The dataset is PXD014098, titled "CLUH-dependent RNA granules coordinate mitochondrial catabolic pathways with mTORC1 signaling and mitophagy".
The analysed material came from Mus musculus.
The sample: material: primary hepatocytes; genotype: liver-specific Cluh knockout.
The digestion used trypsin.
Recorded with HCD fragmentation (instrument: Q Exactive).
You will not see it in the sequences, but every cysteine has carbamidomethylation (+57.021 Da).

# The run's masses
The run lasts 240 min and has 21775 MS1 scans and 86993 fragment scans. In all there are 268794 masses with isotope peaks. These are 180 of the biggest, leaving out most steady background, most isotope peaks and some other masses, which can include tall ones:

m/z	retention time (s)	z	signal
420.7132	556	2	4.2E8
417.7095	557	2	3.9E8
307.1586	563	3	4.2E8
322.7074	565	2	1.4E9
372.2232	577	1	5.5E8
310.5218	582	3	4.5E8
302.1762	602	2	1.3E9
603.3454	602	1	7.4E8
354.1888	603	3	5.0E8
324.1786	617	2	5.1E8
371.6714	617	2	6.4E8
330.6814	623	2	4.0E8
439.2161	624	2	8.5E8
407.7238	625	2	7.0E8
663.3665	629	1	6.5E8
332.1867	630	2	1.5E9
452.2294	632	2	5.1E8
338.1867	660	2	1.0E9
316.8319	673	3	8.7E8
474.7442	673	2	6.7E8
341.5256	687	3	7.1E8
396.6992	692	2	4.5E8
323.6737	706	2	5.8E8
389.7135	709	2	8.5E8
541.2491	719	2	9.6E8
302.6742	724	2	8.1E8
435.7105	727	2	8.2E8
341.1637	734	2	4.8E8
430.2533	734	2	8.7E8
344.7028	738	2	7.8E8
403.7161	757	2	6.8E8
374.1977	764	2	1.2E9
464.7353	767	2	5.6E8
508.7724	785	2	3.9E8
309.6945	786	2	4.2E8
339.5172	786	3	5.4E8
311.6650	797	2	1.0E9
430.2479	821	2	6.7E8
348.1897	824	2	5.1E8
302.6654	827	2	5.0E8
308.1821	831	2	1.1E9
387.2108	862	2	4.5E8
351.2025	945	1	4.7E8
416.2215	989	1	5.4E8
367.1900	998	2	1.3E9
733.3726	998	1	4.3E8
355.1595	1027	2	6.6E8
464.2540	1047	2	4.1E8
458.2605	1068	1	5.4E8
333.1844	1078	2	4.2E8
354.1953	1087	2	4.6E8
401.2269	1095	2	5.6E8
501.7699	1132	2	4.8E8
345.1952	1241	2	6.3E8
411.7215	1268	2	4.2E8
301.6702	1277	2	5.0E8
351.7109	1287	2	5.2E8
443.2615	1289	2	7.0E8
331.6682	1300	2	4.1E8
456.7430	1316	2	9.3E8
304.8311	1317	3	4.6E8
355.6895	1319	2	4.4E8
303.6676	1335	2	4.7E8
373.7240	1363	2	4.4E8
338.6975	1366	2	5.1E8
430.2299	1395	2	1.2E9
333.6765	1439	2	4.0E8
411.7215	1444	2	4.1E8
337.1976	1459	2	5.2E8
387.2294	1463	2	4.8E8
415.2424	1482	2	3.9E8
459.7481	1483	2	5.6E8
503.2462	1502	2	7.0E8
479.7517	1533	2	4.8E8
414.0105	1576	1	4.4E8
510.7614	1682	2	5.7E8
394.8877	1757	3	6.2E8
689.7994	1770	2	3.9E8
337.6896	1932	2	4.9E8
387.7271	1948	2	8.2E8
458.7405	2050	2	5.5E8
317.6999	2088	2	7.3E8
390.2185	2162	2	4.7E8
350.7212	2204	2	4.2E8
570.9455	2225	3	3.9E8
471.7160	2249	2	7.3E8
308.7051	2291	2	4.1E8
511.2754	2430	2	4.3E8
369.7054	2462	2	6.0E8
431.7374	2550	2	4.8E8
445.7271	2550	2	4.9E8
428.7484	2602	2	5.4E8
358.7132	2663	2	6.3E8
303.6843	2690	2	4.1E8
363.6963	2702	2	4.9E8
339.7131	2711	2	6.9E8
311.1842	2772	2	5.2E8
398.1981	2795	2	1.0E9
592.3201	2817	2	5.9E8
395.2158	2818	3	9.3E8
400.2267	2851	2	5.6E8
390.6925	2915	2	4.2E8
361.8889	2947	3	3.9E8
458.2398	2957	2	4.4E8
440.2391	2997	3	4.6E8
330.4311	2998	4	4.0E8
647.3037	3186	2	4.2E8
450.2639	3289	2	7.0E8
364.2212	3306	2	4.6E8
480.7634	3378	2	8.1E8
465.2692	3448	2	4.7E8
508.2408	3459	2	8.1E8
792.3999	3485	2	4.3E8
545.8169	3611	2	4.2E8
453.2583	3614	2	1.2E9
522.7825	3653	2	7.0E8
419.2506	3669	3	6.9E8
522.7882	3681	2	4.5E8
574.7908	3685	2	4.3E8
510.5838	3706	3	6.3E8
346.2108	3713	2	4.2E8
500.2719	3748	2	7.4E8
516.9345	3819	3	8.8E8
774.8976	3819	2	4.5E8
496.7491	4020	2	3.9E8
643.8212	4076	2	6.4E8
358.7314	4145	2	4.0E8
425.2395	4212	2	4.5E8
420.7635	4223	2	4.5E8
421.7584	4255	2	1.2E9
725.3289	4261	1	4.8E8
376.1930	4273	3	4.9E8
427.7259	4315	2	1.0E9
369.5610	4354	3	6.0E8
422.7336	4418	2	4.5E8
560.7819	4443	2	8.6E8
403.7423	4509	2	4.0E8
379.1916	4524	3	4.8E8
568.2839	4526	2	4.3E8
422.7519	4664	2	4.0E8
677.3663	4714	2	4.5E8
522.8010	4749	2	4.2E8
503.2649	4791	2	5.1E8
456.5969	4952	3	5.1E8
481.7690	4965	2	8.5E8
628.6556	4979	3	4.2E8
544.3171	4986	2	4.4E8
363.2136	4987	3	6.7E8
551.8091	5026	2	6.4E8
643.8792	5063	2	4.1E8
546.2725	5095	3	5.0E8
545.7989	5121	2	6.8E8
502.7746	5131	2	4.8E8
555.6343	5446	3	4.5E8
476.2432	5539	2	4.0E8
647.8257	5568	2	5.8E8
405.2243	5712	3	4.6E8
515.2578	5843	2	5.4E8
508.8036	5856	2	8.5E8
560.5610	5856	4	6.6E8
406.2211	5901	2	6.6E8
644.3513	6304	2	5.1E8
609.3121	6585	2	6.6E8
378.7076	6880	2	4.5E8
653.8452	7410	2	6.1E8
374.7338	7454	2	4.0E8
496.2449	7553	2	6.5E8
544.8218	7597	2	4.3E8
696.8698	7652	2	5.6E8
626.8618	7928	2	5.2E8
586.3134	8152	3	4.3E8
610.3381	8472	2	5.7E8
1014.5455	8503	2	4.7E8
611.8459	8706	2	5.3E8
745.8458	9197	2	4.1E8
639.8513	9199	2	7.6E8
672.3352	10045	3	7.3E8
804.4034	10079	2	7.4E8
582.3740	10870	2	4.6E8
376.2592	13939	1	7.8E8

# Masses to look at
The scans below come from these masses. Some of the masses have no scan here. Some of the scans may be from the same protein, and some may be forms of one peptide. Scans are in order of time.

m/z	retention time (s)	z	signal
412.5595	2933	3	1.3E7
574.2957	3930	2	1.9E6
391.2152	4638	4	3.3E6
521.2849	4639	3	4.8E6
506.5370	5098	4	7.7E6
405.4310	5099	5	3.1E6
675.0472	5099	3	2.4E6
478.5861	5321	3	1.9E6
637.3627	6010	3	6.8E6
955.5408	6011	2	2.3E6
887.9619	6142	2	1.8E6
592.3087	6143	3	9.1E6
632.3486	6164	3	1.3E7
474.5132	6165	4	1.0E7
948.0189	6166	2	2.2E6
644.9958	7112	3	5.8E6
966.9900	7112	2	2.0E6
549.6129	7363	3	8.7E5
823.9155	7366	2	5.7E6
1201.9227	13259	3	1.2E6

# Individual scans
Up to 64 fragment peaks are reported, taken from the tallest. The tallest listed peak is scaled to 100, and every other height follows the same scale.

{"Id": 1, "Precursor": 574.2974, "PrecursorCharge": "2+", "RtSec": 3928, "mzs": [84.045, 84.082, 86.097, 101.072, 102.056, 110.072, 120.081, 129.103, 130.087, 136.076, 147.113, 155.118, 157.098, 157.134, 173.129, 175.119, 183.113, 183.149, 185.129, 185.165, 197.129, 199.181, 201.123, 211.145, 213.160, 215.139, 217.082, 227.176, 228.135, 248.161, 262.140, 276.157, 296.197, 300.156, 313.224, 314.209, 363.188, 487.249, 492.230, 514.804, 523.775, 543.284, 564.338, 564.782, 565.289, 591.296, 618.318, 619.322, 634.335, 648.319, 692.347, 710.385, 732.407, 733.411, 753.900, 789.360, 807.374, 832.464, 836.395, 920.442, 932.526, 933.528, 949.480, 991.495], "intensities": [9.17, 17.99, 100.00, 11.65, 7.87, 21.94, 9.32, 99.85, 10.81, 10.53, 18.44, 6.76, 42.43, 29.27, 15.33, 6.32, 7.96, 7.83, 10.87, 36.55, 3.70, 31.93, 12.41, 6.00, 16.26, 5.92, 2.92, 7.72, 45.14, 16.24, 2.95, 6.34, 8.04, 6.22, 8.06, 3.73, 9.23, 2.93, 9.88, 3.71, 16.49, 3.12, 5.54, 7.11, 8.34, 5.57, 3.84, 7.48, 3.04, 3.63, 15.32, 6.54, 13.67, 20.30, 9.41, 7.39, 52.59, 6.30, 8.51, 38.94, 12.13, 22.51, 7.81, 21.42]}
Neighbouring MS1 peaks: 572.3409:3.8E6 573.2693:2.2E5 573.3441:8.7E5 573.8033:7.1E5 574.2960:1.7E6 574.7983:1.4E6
Proposed peptides:
1. GVAIDTVEDTK 0.99
Labelled peaks:
imm L/I	86.097
a2	129.103
y7	807.374
b3	228.135
b2	157.098
AI-CO internal	157.134
y9	991.495
y1	147.113
imm K-NH3	84.082
y2	248.161
TV-CO internal	173.129
y6	692.347
TV internal	201.123
AI internal	185.129
y1-NH3	130.087
y4	492.230
y3	363.188
imm E-H2O	84.045
p-H2O^2	565.289
TV-H2O internal	183.113
imm E	102.056
y7-H2O	789.360
AID internal	300.156
y5	591.296
y9-H2O^2	487.249
DT internal	217.082

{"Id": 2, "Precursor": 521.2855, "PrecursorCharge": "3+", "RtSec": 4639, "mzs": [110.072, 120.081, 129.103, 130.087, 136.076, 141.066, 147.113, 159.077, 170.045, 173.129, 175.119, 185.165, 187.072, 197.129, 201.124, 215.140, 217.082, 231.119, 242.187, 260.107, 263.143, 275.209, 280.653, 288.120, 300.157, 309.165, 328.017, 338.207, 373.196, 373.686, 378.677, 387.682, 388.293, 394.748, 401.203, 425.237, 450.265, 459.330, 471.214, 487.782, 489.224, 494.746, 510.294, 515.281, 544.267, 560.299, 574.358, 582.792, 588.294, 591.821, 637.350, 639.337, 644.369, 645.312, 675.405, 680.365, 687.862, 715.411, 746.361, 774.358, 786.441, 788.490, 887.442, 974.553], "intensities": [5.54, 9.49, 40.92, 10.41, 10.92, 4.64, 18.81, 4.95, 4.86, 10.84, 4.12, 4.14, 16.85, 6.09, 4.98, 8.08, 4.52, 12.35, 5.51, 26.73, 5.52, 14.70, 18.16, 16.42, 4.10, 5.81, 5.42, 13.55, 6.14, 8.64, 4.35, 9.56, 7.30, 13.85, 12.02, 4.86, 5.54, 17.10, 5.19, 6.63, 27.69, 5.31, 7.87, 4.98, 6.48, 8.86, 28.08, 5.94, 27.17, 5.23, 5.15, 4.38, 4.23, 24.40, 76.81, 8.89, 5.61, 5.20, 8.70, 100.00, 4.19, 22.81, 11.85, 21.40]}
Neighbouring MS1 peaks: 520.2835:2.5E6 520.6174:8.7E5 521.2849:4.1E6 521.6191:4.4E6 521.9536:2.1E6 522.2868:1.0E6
Proposed peptides:
1. ARCTVGEITDALKK 0.99
Labelled peaks:
b7	774.358
y6	675.405
y1-H2O	129.103
y5	574.358
b4	489.224
b5	588.294
b6	645.312
y7	788.490
y9	974.553
y1	147.113
y4	459.330
GE internal	187.072
TDA internal	288.120
y2	275.209
y7^2	394.748
y6^2	338.207
GEIT internal	401.203
b8	887.442
TV-CO internal	173.129
y1-NH3	130.087
b7^2	387.682
a5	560.299
a7	746.361
IT internal	215.140
y3	388.293
y9^2	487.782
IT-H2O internal	197.129
y8-H2O^2	450.265
LK internal	242.187
b9^2	494.746
b4-H2O	471.214
TV internal	201.124
p-H2O^3	515.281
GE-CO internal	159.077
TD internal	217.082
b7-H2O^2	378.677
GEI internal	300.157

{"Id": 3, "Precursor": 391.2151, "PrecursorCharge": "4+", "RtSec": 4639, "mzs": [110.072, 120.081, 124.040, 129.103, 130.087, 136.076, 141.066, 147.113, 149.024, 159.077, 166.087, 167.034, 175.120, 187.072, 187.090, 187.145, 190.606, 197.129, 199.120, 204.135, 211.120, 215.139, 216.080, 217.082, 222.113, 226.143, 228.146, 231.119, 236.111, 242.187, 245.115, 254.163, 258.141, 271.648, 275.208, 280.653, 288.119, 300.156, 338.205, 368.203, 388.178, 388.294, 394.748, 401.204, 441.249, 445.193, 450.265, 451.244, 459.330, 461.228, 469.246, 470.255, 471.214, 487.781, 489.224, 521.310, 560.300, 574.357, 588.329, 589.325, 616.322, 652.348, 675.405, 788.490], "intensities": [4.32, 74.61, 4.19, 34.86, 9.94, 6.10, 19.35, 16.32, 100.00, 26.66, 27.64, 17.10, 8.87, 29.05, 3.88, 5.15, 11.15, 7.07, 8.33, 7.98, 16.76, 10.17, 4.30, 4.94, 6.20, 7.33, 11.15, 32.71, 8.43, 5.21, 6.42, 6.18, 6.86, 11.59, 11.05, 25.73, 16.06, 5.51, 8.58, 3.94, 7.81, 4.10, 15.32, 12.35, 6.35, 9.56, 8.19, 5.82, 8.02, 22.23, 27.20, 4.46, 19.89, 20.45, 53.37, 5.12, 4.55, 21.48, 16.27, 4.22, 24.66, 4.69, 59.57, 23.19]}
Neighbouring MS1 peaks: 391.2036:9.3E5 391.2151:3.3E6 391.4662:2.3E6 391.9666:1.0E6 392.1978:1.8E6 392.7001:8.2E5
Same neutral mass as scan 2, at another charge and at about the same time. Shared peaks include that scan's y3, y4, y5, y6, y6^2, y7, y7^2 and y9^2.
Proposed peptides:
1. ARCTVGEITDALKK 0.99
Labelled peaks:
y6	675.405
b4	489.224
y1-H2O	129.103
y7	788.490
a4	461.228
y5	574.357
y9^2	487.781
b4-H2O	471.214
b2-NH3	211.120
y1	147.113
TDA internal	288.119
y7^2	394.748
GEIT internal	401.204
b2	228.146
y2	275.208
y1-NH3	130.087
y6^2	338.205
b4-H2O^2	236.111
y8-H2O^2	450.265
y4	459.330
b3	388.178
b4^2	245.115
GEI internal	300.156
y3	388.294

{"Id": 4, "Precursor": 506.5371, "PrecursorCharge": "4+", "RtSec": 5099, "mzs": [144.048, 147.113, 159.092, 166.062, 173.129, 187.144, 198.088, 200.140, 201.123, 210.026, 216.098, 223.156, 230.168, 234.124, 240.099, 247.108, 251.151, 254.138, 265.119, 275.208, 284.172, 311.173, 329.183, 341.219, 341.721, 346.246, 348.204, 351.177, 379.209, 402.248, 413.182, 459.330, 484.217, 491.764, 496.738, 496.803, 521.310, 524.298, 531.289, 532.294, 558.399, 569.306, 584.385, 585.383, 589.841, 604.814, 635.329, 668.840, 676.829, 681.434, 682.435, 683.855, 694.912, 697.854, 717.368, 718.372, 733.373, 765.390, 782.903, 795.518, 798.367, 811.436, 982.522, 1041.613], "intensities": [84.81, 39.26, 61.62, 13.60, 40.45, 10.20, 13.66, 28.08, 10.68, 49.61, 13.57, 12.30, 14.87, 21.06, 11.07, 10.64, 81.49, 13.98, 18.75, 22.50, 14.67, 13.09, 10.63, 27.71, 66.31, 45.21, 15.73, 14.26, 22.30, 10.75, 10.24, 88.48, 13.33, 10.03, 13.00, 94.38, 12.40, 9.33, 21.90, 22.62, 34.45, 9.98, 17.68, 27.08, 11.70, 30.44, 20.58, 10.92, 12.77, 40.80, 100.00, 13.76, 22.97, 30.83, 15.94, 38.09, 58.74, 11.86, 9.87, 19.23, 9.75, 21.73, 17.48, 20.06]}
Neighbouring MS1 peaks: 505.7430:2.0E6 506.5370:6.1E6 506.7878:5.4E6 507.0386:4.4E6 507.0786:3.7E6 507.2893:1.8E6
Proposed peptides:
1. LHQQQPLHPEWAVLAKK 0.99
Labelled peaks:
y4	459.330
b2	251.151
imm W	159.092
b12^2	733.373
y3	346.246
y1	147.113
y5	558.399
b11^2	697.854
b10^2	604.814
AK internal	200.140
y12^2	694.912
y2	275.208
b3	379.209
b9-H2O^2	531.289
b5	635.329
y9	1041.613
b8	982.522
PLH internal	348.204
y4^2	230.168
b4^2	254.138
PEWA internal	484.217
y9^2	521.310
a2	223.156
y10^2	589.841
PEW internal	413.182
b8^2	491.764
b13^2	782.903

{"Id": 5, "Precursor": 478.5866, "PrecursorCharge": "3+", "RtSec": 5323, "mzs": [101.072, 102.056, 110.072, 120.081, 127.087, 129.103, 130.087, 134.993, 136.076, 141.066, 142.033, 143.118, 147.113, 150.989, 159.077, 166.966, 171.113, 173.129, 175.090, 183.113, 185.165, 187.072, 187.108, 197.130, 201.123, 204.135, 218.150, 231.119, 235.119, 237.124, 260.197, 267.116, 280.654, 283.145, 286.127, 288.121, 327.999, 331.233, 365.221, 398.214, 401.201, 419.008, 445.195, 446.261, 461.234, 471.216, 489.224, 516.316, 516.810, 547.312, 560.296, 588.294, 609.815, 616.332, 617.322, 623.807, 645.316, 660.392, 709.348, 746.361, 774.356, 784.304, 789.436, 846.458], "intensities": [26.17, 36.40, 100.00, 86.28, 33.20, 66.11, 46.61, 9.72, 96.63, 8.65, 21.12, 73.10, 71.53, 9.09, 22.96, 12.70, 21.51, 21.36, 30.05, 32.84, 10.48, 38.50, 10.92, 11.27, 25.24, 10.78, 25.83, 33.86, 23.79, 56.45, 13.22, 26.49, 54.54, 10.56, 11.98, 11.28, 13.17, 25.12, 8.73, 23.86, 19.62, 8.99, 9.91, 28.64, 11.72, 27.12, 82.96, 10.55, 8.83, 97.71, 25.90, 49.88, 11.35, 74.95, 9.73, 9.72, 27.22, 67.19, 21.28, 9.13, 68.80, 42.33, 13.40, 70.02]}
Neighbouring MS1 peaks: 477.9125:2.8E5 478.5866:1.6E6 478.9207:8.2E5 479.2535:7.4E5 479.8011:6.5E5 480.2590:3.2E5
Against scan 3, this peptide measures about 128.09 Da lighter. Recurring here: scan 3's b4 and y1. Moved by the same mass: that scan's y3 to 260.197 (y2 here), y4 to 331.233 (y3 here), y5 to 446.261 (y4 here), y6 to 547.312 (y5 here), y7 to 660.392 (y6 here).
Proposed peptides:
1. ARCTVGEITDALK 0.99
Labelled peaks:
y5	547.312
b4	489.224
y1	147.113
y8	846.458
b7	774.356
y6	660.392
y1-H2O	129.103
b5	588.294
y1-NH3	130.087
imm E	102.056
y4	446.261
b6	645.316
b4-H2O	471.216
a5	560.296
y3	331.233
GEIT internal	401.201
y7	789.436
y2	260.197
TDA internal	288.121
a6	617.322
a7	746.361

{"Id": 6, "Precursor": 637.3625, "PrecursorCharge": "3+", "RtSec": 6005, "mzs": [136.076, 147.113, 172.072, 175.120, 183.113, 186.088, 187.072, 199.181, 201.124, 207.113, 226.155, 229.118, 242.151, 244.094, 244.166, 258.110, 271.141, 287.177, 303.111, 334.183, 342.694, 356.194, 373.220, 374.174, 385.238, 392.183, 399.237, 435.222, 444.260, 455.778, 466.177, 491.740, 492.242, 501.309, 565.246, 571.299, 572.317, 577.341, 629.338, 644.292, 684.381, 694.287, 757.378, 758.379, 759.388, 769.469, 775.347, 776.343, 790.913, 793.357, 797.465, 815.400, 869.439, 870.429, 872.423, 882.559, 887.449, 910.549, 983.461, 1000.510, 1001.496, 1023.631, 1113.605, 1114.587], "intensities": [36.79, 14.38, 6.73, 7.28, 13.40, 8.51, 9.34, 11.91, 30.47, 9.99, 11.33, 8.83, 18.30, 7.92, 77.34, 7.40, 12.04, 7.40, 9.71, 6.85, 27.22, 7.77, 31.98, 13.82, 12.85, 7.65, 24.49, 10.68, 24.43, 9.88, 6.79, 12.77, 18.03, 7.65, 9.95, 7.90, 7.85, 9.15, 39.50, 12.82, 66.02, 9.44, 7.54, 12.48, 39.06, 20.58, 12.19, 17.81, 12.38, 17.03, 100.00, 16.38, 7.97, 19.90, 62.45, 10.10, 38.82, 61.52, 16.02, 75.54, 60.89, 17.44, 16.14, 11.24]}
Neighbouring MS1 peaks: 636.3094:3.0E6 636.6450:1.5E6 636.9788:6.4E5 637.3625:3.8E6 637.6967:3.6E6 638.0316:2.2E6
Proposed peptides:
1. IARNTQIIIQEESGIPK 0.99
Labelled peaks:
b7	797.465
y2	244.166
b6	684.381
b8	910.549
y7	759.388
y8	887.449
b6^2	342.694
b7^2	399.237
a7	769.469
y8-NH3	870.429
y5-H2O^2	242.151
b9	1023.631
y1	147.113
y2-H2O	226.155
y8-H2O^2	435.222
a8	882.559
b8^2	455.778
y8-H2O	869.439
y5	501.309
QE internal	258.110
b6-NH3^2	334.183
Apparently also in the isolation window: EVYMGNVIQGGEGQAPTR/3 at m/z 635.98, with y1 175.120, b2 229.118, y3 373.220, b3 392.183, y4 444.260, y5 572.317, y6 629.338, b6 694.287, y7 758.379, b7 793.357, y8 815.400, y9 872.423

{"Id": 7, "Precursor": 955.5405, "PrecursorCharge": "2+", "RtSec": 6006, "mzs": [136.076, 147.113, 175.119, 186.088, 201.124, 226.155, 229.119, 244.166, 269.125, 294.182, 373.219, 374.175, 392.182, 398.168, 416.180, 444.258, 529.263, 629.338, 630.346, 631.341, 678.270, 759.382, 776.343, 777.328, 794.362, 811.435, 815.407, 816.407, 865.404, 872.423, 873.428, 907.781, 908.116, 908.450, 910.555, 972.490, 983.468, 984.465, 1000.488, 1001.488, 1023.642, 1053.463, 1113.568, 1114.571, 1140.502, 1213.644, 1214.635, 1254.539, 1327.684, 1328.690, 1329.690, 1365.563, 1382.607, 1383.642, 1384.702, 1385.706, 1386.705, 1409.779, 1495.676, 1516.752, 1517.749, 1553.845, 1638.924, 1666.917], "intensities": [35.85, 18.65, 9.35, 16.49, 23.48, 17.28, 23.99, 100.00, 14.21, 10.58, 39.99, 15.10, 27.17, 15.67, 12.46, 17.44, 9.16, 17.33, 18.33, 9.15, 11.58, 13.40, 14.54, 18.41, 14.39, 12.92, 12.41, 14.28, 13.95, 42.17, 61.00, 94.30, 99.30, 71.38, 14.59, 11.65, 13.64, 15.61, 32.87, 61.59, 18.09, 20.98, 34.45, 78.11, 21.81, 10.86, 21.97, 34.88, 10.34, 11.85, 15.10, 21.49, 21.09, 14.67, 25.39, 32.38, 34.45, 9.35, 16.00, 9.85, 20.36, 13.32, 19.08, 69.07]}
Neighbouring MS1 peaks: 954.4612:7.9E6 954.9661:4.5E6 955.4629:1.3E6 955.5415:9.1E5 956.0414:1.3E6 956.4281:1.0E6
The same neutral mass as scan 6, at another charge and at about the same time. Shared peaks include that scan's b8, b9, y1 and y2.
Proposed peptides:
1. IARNTQIIIQEESGIPK 0.99
Labelled peaks:
y2	244.166
b15	1666.917
a15	1638.924
y1	147.113
y6	630.346
b9	1023.642
y2-H2O	226.155
b8	910.555
b14	1553.845
b12	1409.779
Apparently also in the isolation window: NATELQNSGMSEEELMK/2 at m/z 955.93, with b2 186.088, b4 416.180, b5 529.263, y7 865.404, y9 1053.463, y10 1140.502, y11 1254.539, y13 1495.676

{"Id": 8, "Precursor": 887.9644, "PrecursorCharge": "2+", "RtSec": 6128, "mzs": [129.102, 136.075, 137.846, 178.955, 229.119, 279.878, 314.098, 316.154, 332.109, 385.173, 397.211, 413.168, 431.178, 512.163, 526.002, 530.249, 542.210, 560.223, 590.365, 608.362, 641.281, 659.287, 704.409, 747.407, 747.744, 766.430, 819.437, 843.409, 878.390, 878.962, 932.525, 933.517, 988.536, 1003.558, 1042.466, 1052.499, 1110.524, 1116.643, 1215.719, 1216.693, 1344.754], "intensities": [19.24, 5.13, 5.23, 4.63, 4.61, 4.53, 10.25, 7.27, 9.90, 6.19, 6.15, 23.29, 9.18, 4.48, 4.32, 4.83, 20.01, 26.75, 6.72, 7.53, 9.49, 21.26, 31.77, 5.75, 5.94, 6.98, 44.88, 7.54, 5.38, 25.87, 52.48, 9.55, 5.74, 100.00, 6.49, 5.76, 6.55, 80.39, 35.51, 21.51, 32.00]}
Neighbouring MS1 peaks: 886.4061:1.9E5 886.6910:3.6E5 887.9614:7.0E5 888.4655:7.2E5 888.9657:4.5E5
Proposed peptides:
1. EDSVEVLAIDNTSVRK 0.99
Labelled peaks:
y9	1003.558
y10	1116.643
y8	932.525
y7	819.437
y11	1215.719
y12	1344.754
y6	704.409
b5	560.223
p-H2O^2	878.962
b4-H2O	413.168
b6	659.287
b5-H2O	542.210
y1-H2O	129.102
b3-H2O	314.098
b3	332.109
b6-H2O	641.281
b4	431.178
b8	843.409
y11^2	608.362
SVE internal	316.154
y5	590.365
VE internal	229.119

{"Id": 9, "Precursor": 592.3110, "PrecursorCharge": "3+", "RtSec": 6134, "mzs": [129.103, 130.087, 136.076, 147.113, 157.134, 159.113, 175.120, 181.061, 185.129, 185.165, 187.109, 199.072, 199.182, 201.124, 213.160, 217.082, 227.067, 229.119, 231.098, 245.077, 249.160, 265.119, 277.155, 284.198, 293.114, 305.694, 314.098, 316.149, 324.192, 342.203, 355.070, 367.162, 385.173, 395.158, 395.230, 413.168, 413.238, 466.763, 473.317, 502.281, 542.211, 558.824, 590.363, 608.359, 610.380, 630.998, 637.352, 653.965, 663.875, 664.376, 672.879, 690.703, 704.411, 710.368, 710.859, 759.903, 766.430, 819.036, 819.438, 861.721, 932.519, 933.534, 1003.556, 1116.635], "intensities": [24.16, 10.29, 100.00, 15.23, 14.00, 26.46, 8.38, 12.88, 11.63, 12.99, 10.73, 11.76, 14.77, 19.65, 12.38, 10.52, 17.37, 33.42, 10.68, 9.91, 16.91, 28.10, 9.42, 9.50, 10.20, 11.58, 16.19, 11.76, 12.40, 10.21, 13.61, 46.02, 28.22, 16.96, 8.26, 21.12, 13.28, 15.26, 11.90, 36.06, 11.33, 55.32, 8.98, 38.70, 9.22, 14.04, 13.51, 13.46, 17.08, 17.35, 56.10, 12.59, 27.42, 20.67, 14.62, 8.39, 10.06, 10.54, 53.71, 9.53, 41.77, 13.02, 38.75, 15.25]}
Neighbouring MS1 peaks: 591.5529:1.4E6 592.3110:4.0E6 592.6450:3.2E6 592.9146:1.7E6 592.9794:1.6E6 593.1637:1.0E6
The same neutral mass as scan 8, at another charge and at about the same time. Recurring here: that scan's y5, y6, y7, y8, y9, y10 and y11^2.
Proposed peptides:
1. EDSVEVLAIDNTSVRK 0.99
Labelled peaks:
y12^2	672.879
y10^2	558.824
y7	819.438
y8	932.519
y9	1003.556
y11^2	608.359
y9^2	502.281
VE internal	229.119
y6	704.411
SV-CO internal	159.113
y1-H2O	129.103
b4-H2O	413.168
VE-CO internal	201.124
b2-H2O	227.067
y12-H2O^2 isotope	664.376
y12-H2O^2	663.875
b3-H2O	314.098
y8^2	466.763
y10	1116.635
y1	147.113
LA-CO internal	157.134
EVLA internal	413.238
VL-CO internal	185.165
EVL-H2O internal	324.192
VL internal	213.160
SVE internal	316.149
LA internal	185.129
b5-H2O	542.211
SV internal	187.109
a2	217.082
y1-NH3	130.087
EVL internal	342.203
b2	245.077
VLA internal	284.198
y5	590.363

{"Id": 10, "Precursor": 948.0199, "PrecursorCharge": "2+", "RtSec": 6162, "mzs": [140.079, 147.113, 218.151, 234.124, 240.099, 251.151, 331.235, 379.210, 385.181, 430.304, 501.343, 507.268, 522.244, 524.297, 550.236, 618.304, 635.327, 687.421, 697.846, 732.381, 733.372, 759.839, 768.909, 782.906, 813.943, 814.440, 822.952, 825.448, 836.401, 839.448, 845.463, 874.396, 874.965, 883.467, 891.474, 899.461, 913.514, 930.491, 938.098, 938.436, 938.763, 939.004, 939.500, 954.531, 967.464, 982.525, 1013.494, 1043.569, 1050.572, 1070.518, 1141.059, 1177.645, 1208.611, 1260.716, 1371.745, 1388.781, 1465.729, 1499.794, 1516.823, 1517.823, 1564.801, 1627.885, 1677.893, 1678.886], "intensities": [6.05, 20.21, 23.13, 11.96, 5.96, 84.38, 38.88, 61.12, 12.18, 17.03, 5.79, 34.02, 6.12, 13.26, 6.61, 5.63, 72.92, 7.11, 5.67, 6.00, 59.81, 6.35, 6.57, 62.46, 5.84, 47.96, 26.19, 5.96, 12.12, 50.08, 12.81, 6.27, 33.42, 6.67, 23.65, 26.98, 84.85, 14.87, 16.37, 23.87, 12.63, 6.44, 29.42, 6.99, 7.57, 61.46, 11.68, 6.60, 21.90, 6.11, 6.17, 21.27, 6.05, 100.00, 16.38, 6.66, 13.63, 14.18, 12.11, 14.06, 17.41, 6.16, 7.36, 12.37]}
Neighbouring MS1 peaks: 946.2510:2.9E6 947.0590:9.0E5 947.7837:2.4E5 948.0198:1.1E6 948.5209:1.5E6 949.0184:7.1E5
Compared with scan 4, this peptide measures about 128.09 Da lighter. Recurring here: that scan's b2, b3, b5, b8, b11^2, b12^2, b13^2 and y1. Shifted by that mass: that scan's y3 to 218.151 (y2 here), y4 to 331.235 (y3 here), y5 to 430.304 (y4 here), y9 to 913.514 (y8 here).
Proposed peptides:
1. LHQQQPLHPEWAVLAK 0.99
Labelled peaks:
y11	1260.716
y8	913.514
b2	251.151
b5	635.327
b13^2	782.906
b8	982.525
b3	379.210
b12^2	733.372
b14^2	839.448
y14-NH3^2	814.440
y3	331.235
b4	507.268
b15^2	874.965
p-NH3^2	939.500
y14^2	822.952
y15^2	891.474
y2	218.151
y9	1050.572
y1	147.113
b13	1564.801
y4	430.304
y12-NH3	1371.745
y13-NH3	1499.794
y13 isotope	1517.823
b12	1465.729
b7	845.463
b14 isotope	1678.886
QQQ internal	385.181
y13	1516.823
b14	1677.893
y6	687.421
a8	954.531
y12	1388.781
p-H2O^2	939.004
HQQQ internal	522.244
b10	1208.611
b6	732.381
y14-H2O^2	813.943
y5	501.343
b11^2	697.846
b5-NH3	618.304

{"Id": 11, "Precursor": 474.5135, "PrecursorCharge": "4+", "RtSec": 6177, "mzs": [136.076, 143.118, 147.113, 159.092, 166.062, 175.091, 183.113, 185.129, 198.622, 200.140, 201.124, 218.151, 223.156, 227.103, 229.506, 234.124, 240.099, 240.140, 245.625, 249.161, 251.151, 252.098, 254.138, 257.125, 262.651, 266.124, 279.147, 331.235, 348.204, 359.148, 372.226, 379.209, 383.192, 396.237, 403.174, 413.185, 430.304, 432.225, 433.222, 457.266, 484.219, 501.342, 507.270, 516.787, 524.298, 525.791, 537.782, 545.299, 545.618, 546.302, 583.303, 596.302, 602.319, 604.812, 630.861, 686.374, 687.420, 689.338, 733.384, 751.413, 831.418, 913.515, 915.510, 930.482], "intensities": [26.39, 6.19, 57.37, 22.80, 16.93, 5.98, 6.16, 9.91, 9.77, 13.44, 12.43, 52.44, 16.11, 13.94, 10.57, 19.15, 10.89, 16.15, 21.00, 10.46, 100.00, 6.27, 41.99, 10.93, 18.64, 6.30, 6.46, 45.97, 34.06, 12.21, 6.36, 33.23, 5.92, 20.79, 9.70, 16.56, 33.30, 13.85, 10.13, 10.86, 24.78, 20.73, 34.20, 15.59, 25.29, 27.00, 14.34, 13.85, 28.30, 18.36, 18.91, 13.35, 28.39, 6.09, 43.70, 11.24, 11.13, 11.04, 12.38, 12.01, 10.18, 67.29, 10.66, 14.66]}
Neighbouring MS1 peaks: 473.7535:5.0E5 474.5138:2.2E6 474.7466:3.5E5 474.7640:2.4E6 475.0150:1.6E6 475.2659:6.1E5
Same neutral mass as scan 10, at another charge and at about the same time. The peaks in common include that scan's b4, y1, y2, y3, y4, y5, y6 and y8.
Proposed peptides:
1. LHQQQPLHPEWAVLAK 0.99
Labelled peaks:
b2	251.151
y8	913.515
y1	147.113
y2	218.151
y3	331.235
y11^2	630.861
b4^2	254.138
b4	507.270
PLH internal	348.204
y4	430.304
b3	379.209
y9^2	525.791
PEWA internal	484.219
imm W	159.092
b4-NH3^2	245.625
y5	501.342
PEW internal	413.185
a2	223.156
y9-H2O^2	516.787
PE internal	227.103
y2-H2O	200.140
b10-NH3^2	596.302
y2-NH3	201.124
y12-NH3^2	686.374
y6	687.420
b11-NH3^2	689.338
QQ internal	257.125
y8^2	457.266
LA internal	185.129
HQ internal	266.124
b10^2	604.812

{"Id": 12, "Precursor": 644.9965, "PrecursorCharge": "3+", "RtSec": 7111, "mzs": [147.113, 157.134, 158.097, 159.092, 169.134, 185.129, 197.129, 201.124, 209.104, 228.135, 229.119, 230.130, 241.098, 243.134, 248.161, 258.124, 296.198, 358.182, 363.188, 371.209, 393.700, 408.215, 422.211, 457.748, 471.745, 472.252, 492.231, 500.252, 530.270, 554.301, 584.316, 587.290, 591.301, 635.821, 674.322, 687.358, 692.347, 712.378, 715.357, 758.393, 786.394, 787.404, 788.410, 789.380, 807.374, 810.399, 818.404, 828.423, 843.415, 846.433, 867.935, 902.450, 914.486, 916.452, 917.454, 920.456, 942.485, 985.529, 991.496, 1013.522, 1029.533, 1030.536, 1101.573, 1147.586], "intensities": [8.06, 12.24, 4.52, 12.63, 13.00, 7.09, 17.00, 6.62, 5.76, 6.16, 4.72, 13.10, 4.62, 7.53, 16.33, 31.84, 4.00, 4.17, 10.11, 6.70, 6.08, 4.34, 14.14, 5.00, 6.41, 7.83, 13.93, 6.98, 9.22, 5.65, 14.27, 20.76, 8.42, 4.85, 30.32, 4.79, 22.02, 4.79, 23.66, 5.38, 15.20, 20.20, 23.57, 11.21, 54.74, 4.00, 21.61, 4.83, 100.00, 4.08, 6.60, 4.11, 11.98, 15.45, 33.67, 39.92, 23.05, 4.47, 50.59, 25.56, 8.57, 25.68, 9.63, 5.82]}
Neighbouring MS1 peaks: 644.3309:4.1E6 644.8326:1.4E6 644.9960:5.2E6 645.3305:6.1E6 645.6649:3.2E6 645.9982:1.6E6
Against scan 1, the neutral mass is about 785.39 Da heavier. Shared peaks include scan 1's y1, y2, y3, y4, y5, y6, y7 and y9. Shifted by that mass: that scan's b2 to 942.485 (b10 here), b3 to 1013.522 (b11 here).
Proposed peptides:
1. VRGDVGMAGVAIDTVEDTK 0.99
Labelled peaks:
b9	843.415
y7	807.374
y9	991.496
y8	920.456
y18^2	917.454
b11	1013.522
b7	715.357
b10	942.485
y6	692.347
y2	248.161
b8	786.394
b6	584.316
b9^2	422.211
y4	492.231
AI-CO internal	157.134
a10	914.486
y3	363.188
y5	591.301
y1	147.113
AI internal	185.129
TV internal	201.124
b10^2	471.745
AGV internal	228.135
b8^2	393.700
y11	1147.586
b15-H2O^2	712.378
a7	687.358
ID internal	229.119
a11	985.529
b7^2	358.182
y8-H2O	902.450

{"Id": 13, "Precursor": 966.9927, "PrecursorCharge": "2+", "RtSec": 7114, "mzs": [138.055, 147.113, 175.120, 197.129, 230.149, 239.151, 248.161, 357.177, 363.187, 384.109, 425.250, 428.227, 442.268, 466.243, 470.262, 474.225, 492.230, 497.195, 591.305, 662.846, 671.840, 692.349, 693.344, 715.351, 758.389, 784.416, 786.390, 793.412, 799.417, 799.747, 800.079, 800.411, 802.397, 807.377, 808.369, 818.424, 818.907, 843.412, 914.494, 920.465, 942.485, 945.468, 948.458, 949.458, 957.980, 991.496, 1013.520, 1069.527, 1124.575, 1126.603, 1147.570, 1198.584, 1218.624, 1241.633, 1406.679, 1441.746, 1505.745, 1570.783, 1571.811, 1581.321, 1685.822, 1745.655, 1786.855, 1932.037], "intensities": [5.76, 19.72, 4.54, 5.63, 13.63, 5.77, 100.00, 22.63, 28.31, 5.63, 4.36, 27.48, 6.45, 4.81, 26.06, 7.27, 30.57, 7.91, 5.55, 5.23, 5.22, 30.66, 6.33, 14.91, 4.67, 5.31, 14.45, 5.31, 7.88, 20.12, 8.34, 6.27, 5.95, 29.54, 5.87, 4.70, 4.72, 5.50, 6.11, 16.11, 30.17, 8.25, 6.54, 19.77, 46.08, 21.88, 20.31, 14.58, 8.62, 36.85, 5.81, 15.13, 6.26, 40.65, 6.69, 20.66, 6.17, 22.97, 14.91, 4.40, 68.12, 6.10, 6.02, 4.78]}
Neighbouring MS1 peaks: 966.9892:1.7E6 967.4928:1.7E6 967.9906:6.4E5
The same neutral mass as scan 12, in a different charge state and at about the same time. Recurring here: scan 12's y3, y4, y5, y6, y7, y8, y9 and y11.
Proposed peptides:
1. VRGDVGMAGVAIDTVEDTK 0.99
Labelled peaks:
y2	248.161
b17	1685.822
p-H2O^2	957.980
b13	1241.633
b12	1126.603
y6	692.349
y4	492.230
b10	942.485
y7	807.377
y3	363.187
b4	428.227
b16	1570.783
y9	991.496
b15	1441.746
b11	1013.520
y1	147.113
y8	920.465
b7	715.351
b8	786.390
y2-H2O	230.149
y4-H2O	474.225
y14	1406.679
y12	1218.624
y15	1505.745
a10	914.494
b18	1786.855
y11	1147.570
b2-NH3	239.151
y5	591.305
b9	843.412
b14-H2O^2	662.846
b14^2	671.840

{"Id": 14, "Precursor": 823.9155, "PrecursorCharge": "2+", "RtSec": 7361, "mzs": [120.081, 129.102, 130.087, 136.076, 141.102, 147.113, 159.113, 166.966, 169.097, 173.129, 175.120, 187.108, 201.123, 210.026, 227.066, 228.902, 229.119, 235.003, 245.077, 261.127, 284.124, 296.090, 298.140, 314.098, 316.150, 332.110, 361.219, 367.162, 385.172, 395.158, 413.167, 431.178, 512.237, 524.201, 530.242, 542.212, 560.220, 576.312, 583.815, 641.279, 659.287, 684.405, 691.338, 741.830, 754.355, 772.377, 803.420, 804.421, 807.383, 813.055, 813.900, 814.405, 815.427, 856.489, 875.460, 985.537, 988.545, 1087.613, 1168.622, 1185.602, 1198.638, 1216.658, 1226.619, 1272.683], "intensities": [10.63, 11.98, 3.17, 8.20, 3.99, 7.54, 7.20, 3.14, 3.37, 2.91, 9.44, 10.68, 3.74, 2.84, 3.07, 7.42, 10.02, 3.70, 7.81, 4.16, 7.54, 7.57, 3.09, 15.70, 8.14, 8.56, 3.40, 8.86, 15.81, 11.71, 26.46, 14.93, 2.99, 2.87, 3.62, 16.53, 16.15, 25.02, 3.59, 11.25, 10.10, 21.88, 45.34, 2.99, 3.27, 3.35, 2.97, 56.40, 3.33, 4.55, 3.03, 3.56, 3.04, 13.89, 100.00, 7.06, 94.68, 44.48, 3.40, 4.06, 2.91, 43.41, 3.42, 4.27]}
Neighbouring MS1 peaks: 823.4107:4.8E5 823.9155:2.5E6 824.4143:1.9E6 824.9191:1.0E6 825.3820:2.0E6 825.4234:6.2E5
Relative to scan 9, the neutral mass is about 128.09 Da lighter. The peaks in common include that scan's b2. Shifted by that mass: scan 9's y6 to 576.312 (y5 here), y7 to 691.338 (y6 here), y8 to 804.421 (y7 here), y9 to 875.460 (y8 here), y10 to 988.545 (y9 here).
Proposed peptides:
1. EDSVEVLAIDNTSVR 0.99
Labelled peaks:
y8	875.460
y9	988.545
y7	804.421
y6	691.338
y10	1087.613
y11	1216.658
b4-H2O	413.167
y5	576.312
b5-H2O	542.212
b5	560.220
b3-H2O	314.098
b4	431.178
b6-H2O	641.279
SV internal	187.108
b6	659.287
VE internal	229.119
y1	175.120
b3	332.110
SVE internal	316.150
b2	245.077
SV-CO internal	159.113
VE-CO internal	201.123
y3	361.219
SV-H2O internal	169.097
b7	772.377
b7-H2O	754.355
SVE-H2O internal	298.140
b2-H2O	227.066
y11-H2O	1198.638

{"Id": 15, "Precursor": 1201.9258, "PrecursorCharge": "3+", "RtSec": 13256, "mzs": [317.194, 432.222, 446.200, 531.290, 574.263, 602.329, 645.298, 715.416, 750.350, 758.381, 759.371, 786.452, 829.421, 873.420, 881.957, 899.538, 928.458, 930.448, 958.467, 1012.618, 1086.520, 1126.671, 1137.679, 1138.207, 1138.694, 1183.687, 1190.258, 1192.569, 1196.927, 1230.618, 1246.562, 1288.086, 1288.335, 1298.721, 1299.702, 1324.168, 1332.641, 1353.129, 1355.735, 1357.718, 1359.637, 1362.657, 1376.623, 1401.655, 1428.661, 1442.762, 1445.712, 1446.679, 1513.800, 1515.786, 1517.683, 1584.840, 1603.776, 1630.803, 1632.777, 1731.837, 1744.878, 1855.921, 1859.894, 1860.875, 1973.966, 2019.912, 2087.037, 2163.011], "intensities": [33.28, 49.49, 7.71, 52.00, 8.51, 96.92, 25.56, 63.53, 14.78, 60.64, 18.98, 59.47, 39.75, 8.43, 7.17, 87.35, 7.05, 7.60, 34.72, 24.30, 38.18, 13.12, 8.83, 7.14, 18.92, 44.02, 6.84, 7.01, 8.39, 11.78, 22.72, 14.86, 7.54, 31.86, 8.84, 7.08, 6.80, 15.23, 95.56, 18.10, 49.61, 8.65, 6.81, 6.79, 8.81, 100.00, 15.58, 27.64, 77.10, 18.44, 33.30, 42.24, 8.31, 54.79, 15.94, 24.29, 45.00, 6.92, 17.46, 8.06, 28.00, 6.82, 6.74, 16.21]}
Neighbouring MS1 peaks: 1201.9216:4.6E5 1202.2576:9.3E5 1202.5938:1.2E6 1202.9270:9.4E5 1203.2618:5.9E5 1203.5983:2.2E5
Proposed peptides:
1. SSRDQALAEQCLSALTQCAASGDGNILALAVDAAR 0.99
Labelled peaks:
y15	1442.762
y6	602.329
y14	1355.735
y9	899.538
y16	1513.800
y7	715.416
b7	758.381
y8	786.452
b15	1630.803
y5	531.290
b12	1359.637
y4	432.222
y18	1744.878
y12	1183.687
y17	1584.840
b8	829.421
b10	1086.520
b9	958.467
b14	1517.683
y3	317.194
y13	1298.721
y20	1973.966
b13	1446.679
b6	645.298
y10	1012.618
b16	1731.837
b11	1246.562
b17	1859.894
b26^2	1353.129
b25-NH3^2	1288.086
b14-H2O^2	750.350
y11	1126.671
b13-H2O	1428.661
b5	574.263
b4	446.200
b17^2	930.448
y19-NH3^2	928.458
y19-NH3	1855.921
b18	2019.912
y21	2087.037

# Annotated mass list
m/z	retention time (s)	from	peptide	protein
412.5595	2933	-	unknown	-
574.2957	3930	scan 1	GVAIDTVEDTK	Mmut
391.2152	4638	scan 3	ARCTVGEITDALKK	Mmut
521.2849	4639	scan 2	ARCTVGEITDALKK	Mmut
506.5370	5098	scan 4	LHQQQPLHPEWAVLAKK	Mmut
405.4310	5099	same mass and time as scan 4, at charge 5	LHQQQPLHPEWAVLAKK	Mmut
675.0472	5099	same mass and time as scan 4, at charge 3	LHQQQPLHPEWAVLAKK	Mmut
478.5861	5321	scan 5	ARCTVGEITDALK	Mmut
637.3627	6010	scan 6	IARNTQIIIQEESGIPK	Mmut
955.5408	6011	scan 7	IARNTQIIIQEESGIPK	Mmut
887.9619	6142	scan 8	EDSVEVLAIDNTSVRK	Mmut
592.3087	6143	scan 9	EDSVEVLAIDNTSVRK	Mmut
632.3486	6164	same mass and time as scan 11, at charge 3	LHQQQPLHPEWAVLAK	Mmut
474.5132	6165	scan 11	LHQQQPLHPEWAVLAK	Mmut
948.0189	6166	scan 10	LHQQQPLHPEWAVLAK	Mmut
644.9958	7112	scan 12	VRGDVGMAGVAIDTVEDTK	Mmut
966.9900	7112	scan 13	VRGDVGMAGVAIDTVEDTK	Mmut
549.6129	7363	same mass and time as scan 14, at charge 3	EDSVEVLAIDNTSVR	Mmut
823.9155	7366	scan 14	EDSVEVLAIDNTSVR	Mmut
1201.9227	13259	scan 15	SSRDQALAEQCLSALTQCAASGDGNILALAVDAAR	Mmut

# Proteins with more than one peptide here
- Scans 1, 2, 3, 4, 5, 6, 7, 8, 9, 10, 11, 12, 13, 14 and 15: 10 peptides of Methylmalonyl-CoA mutase, mitochondrial (Mmut, P16332). These scans cover residues 31-47, 151-169, 402-418, 495-510 and 521-569 of its 748 residues.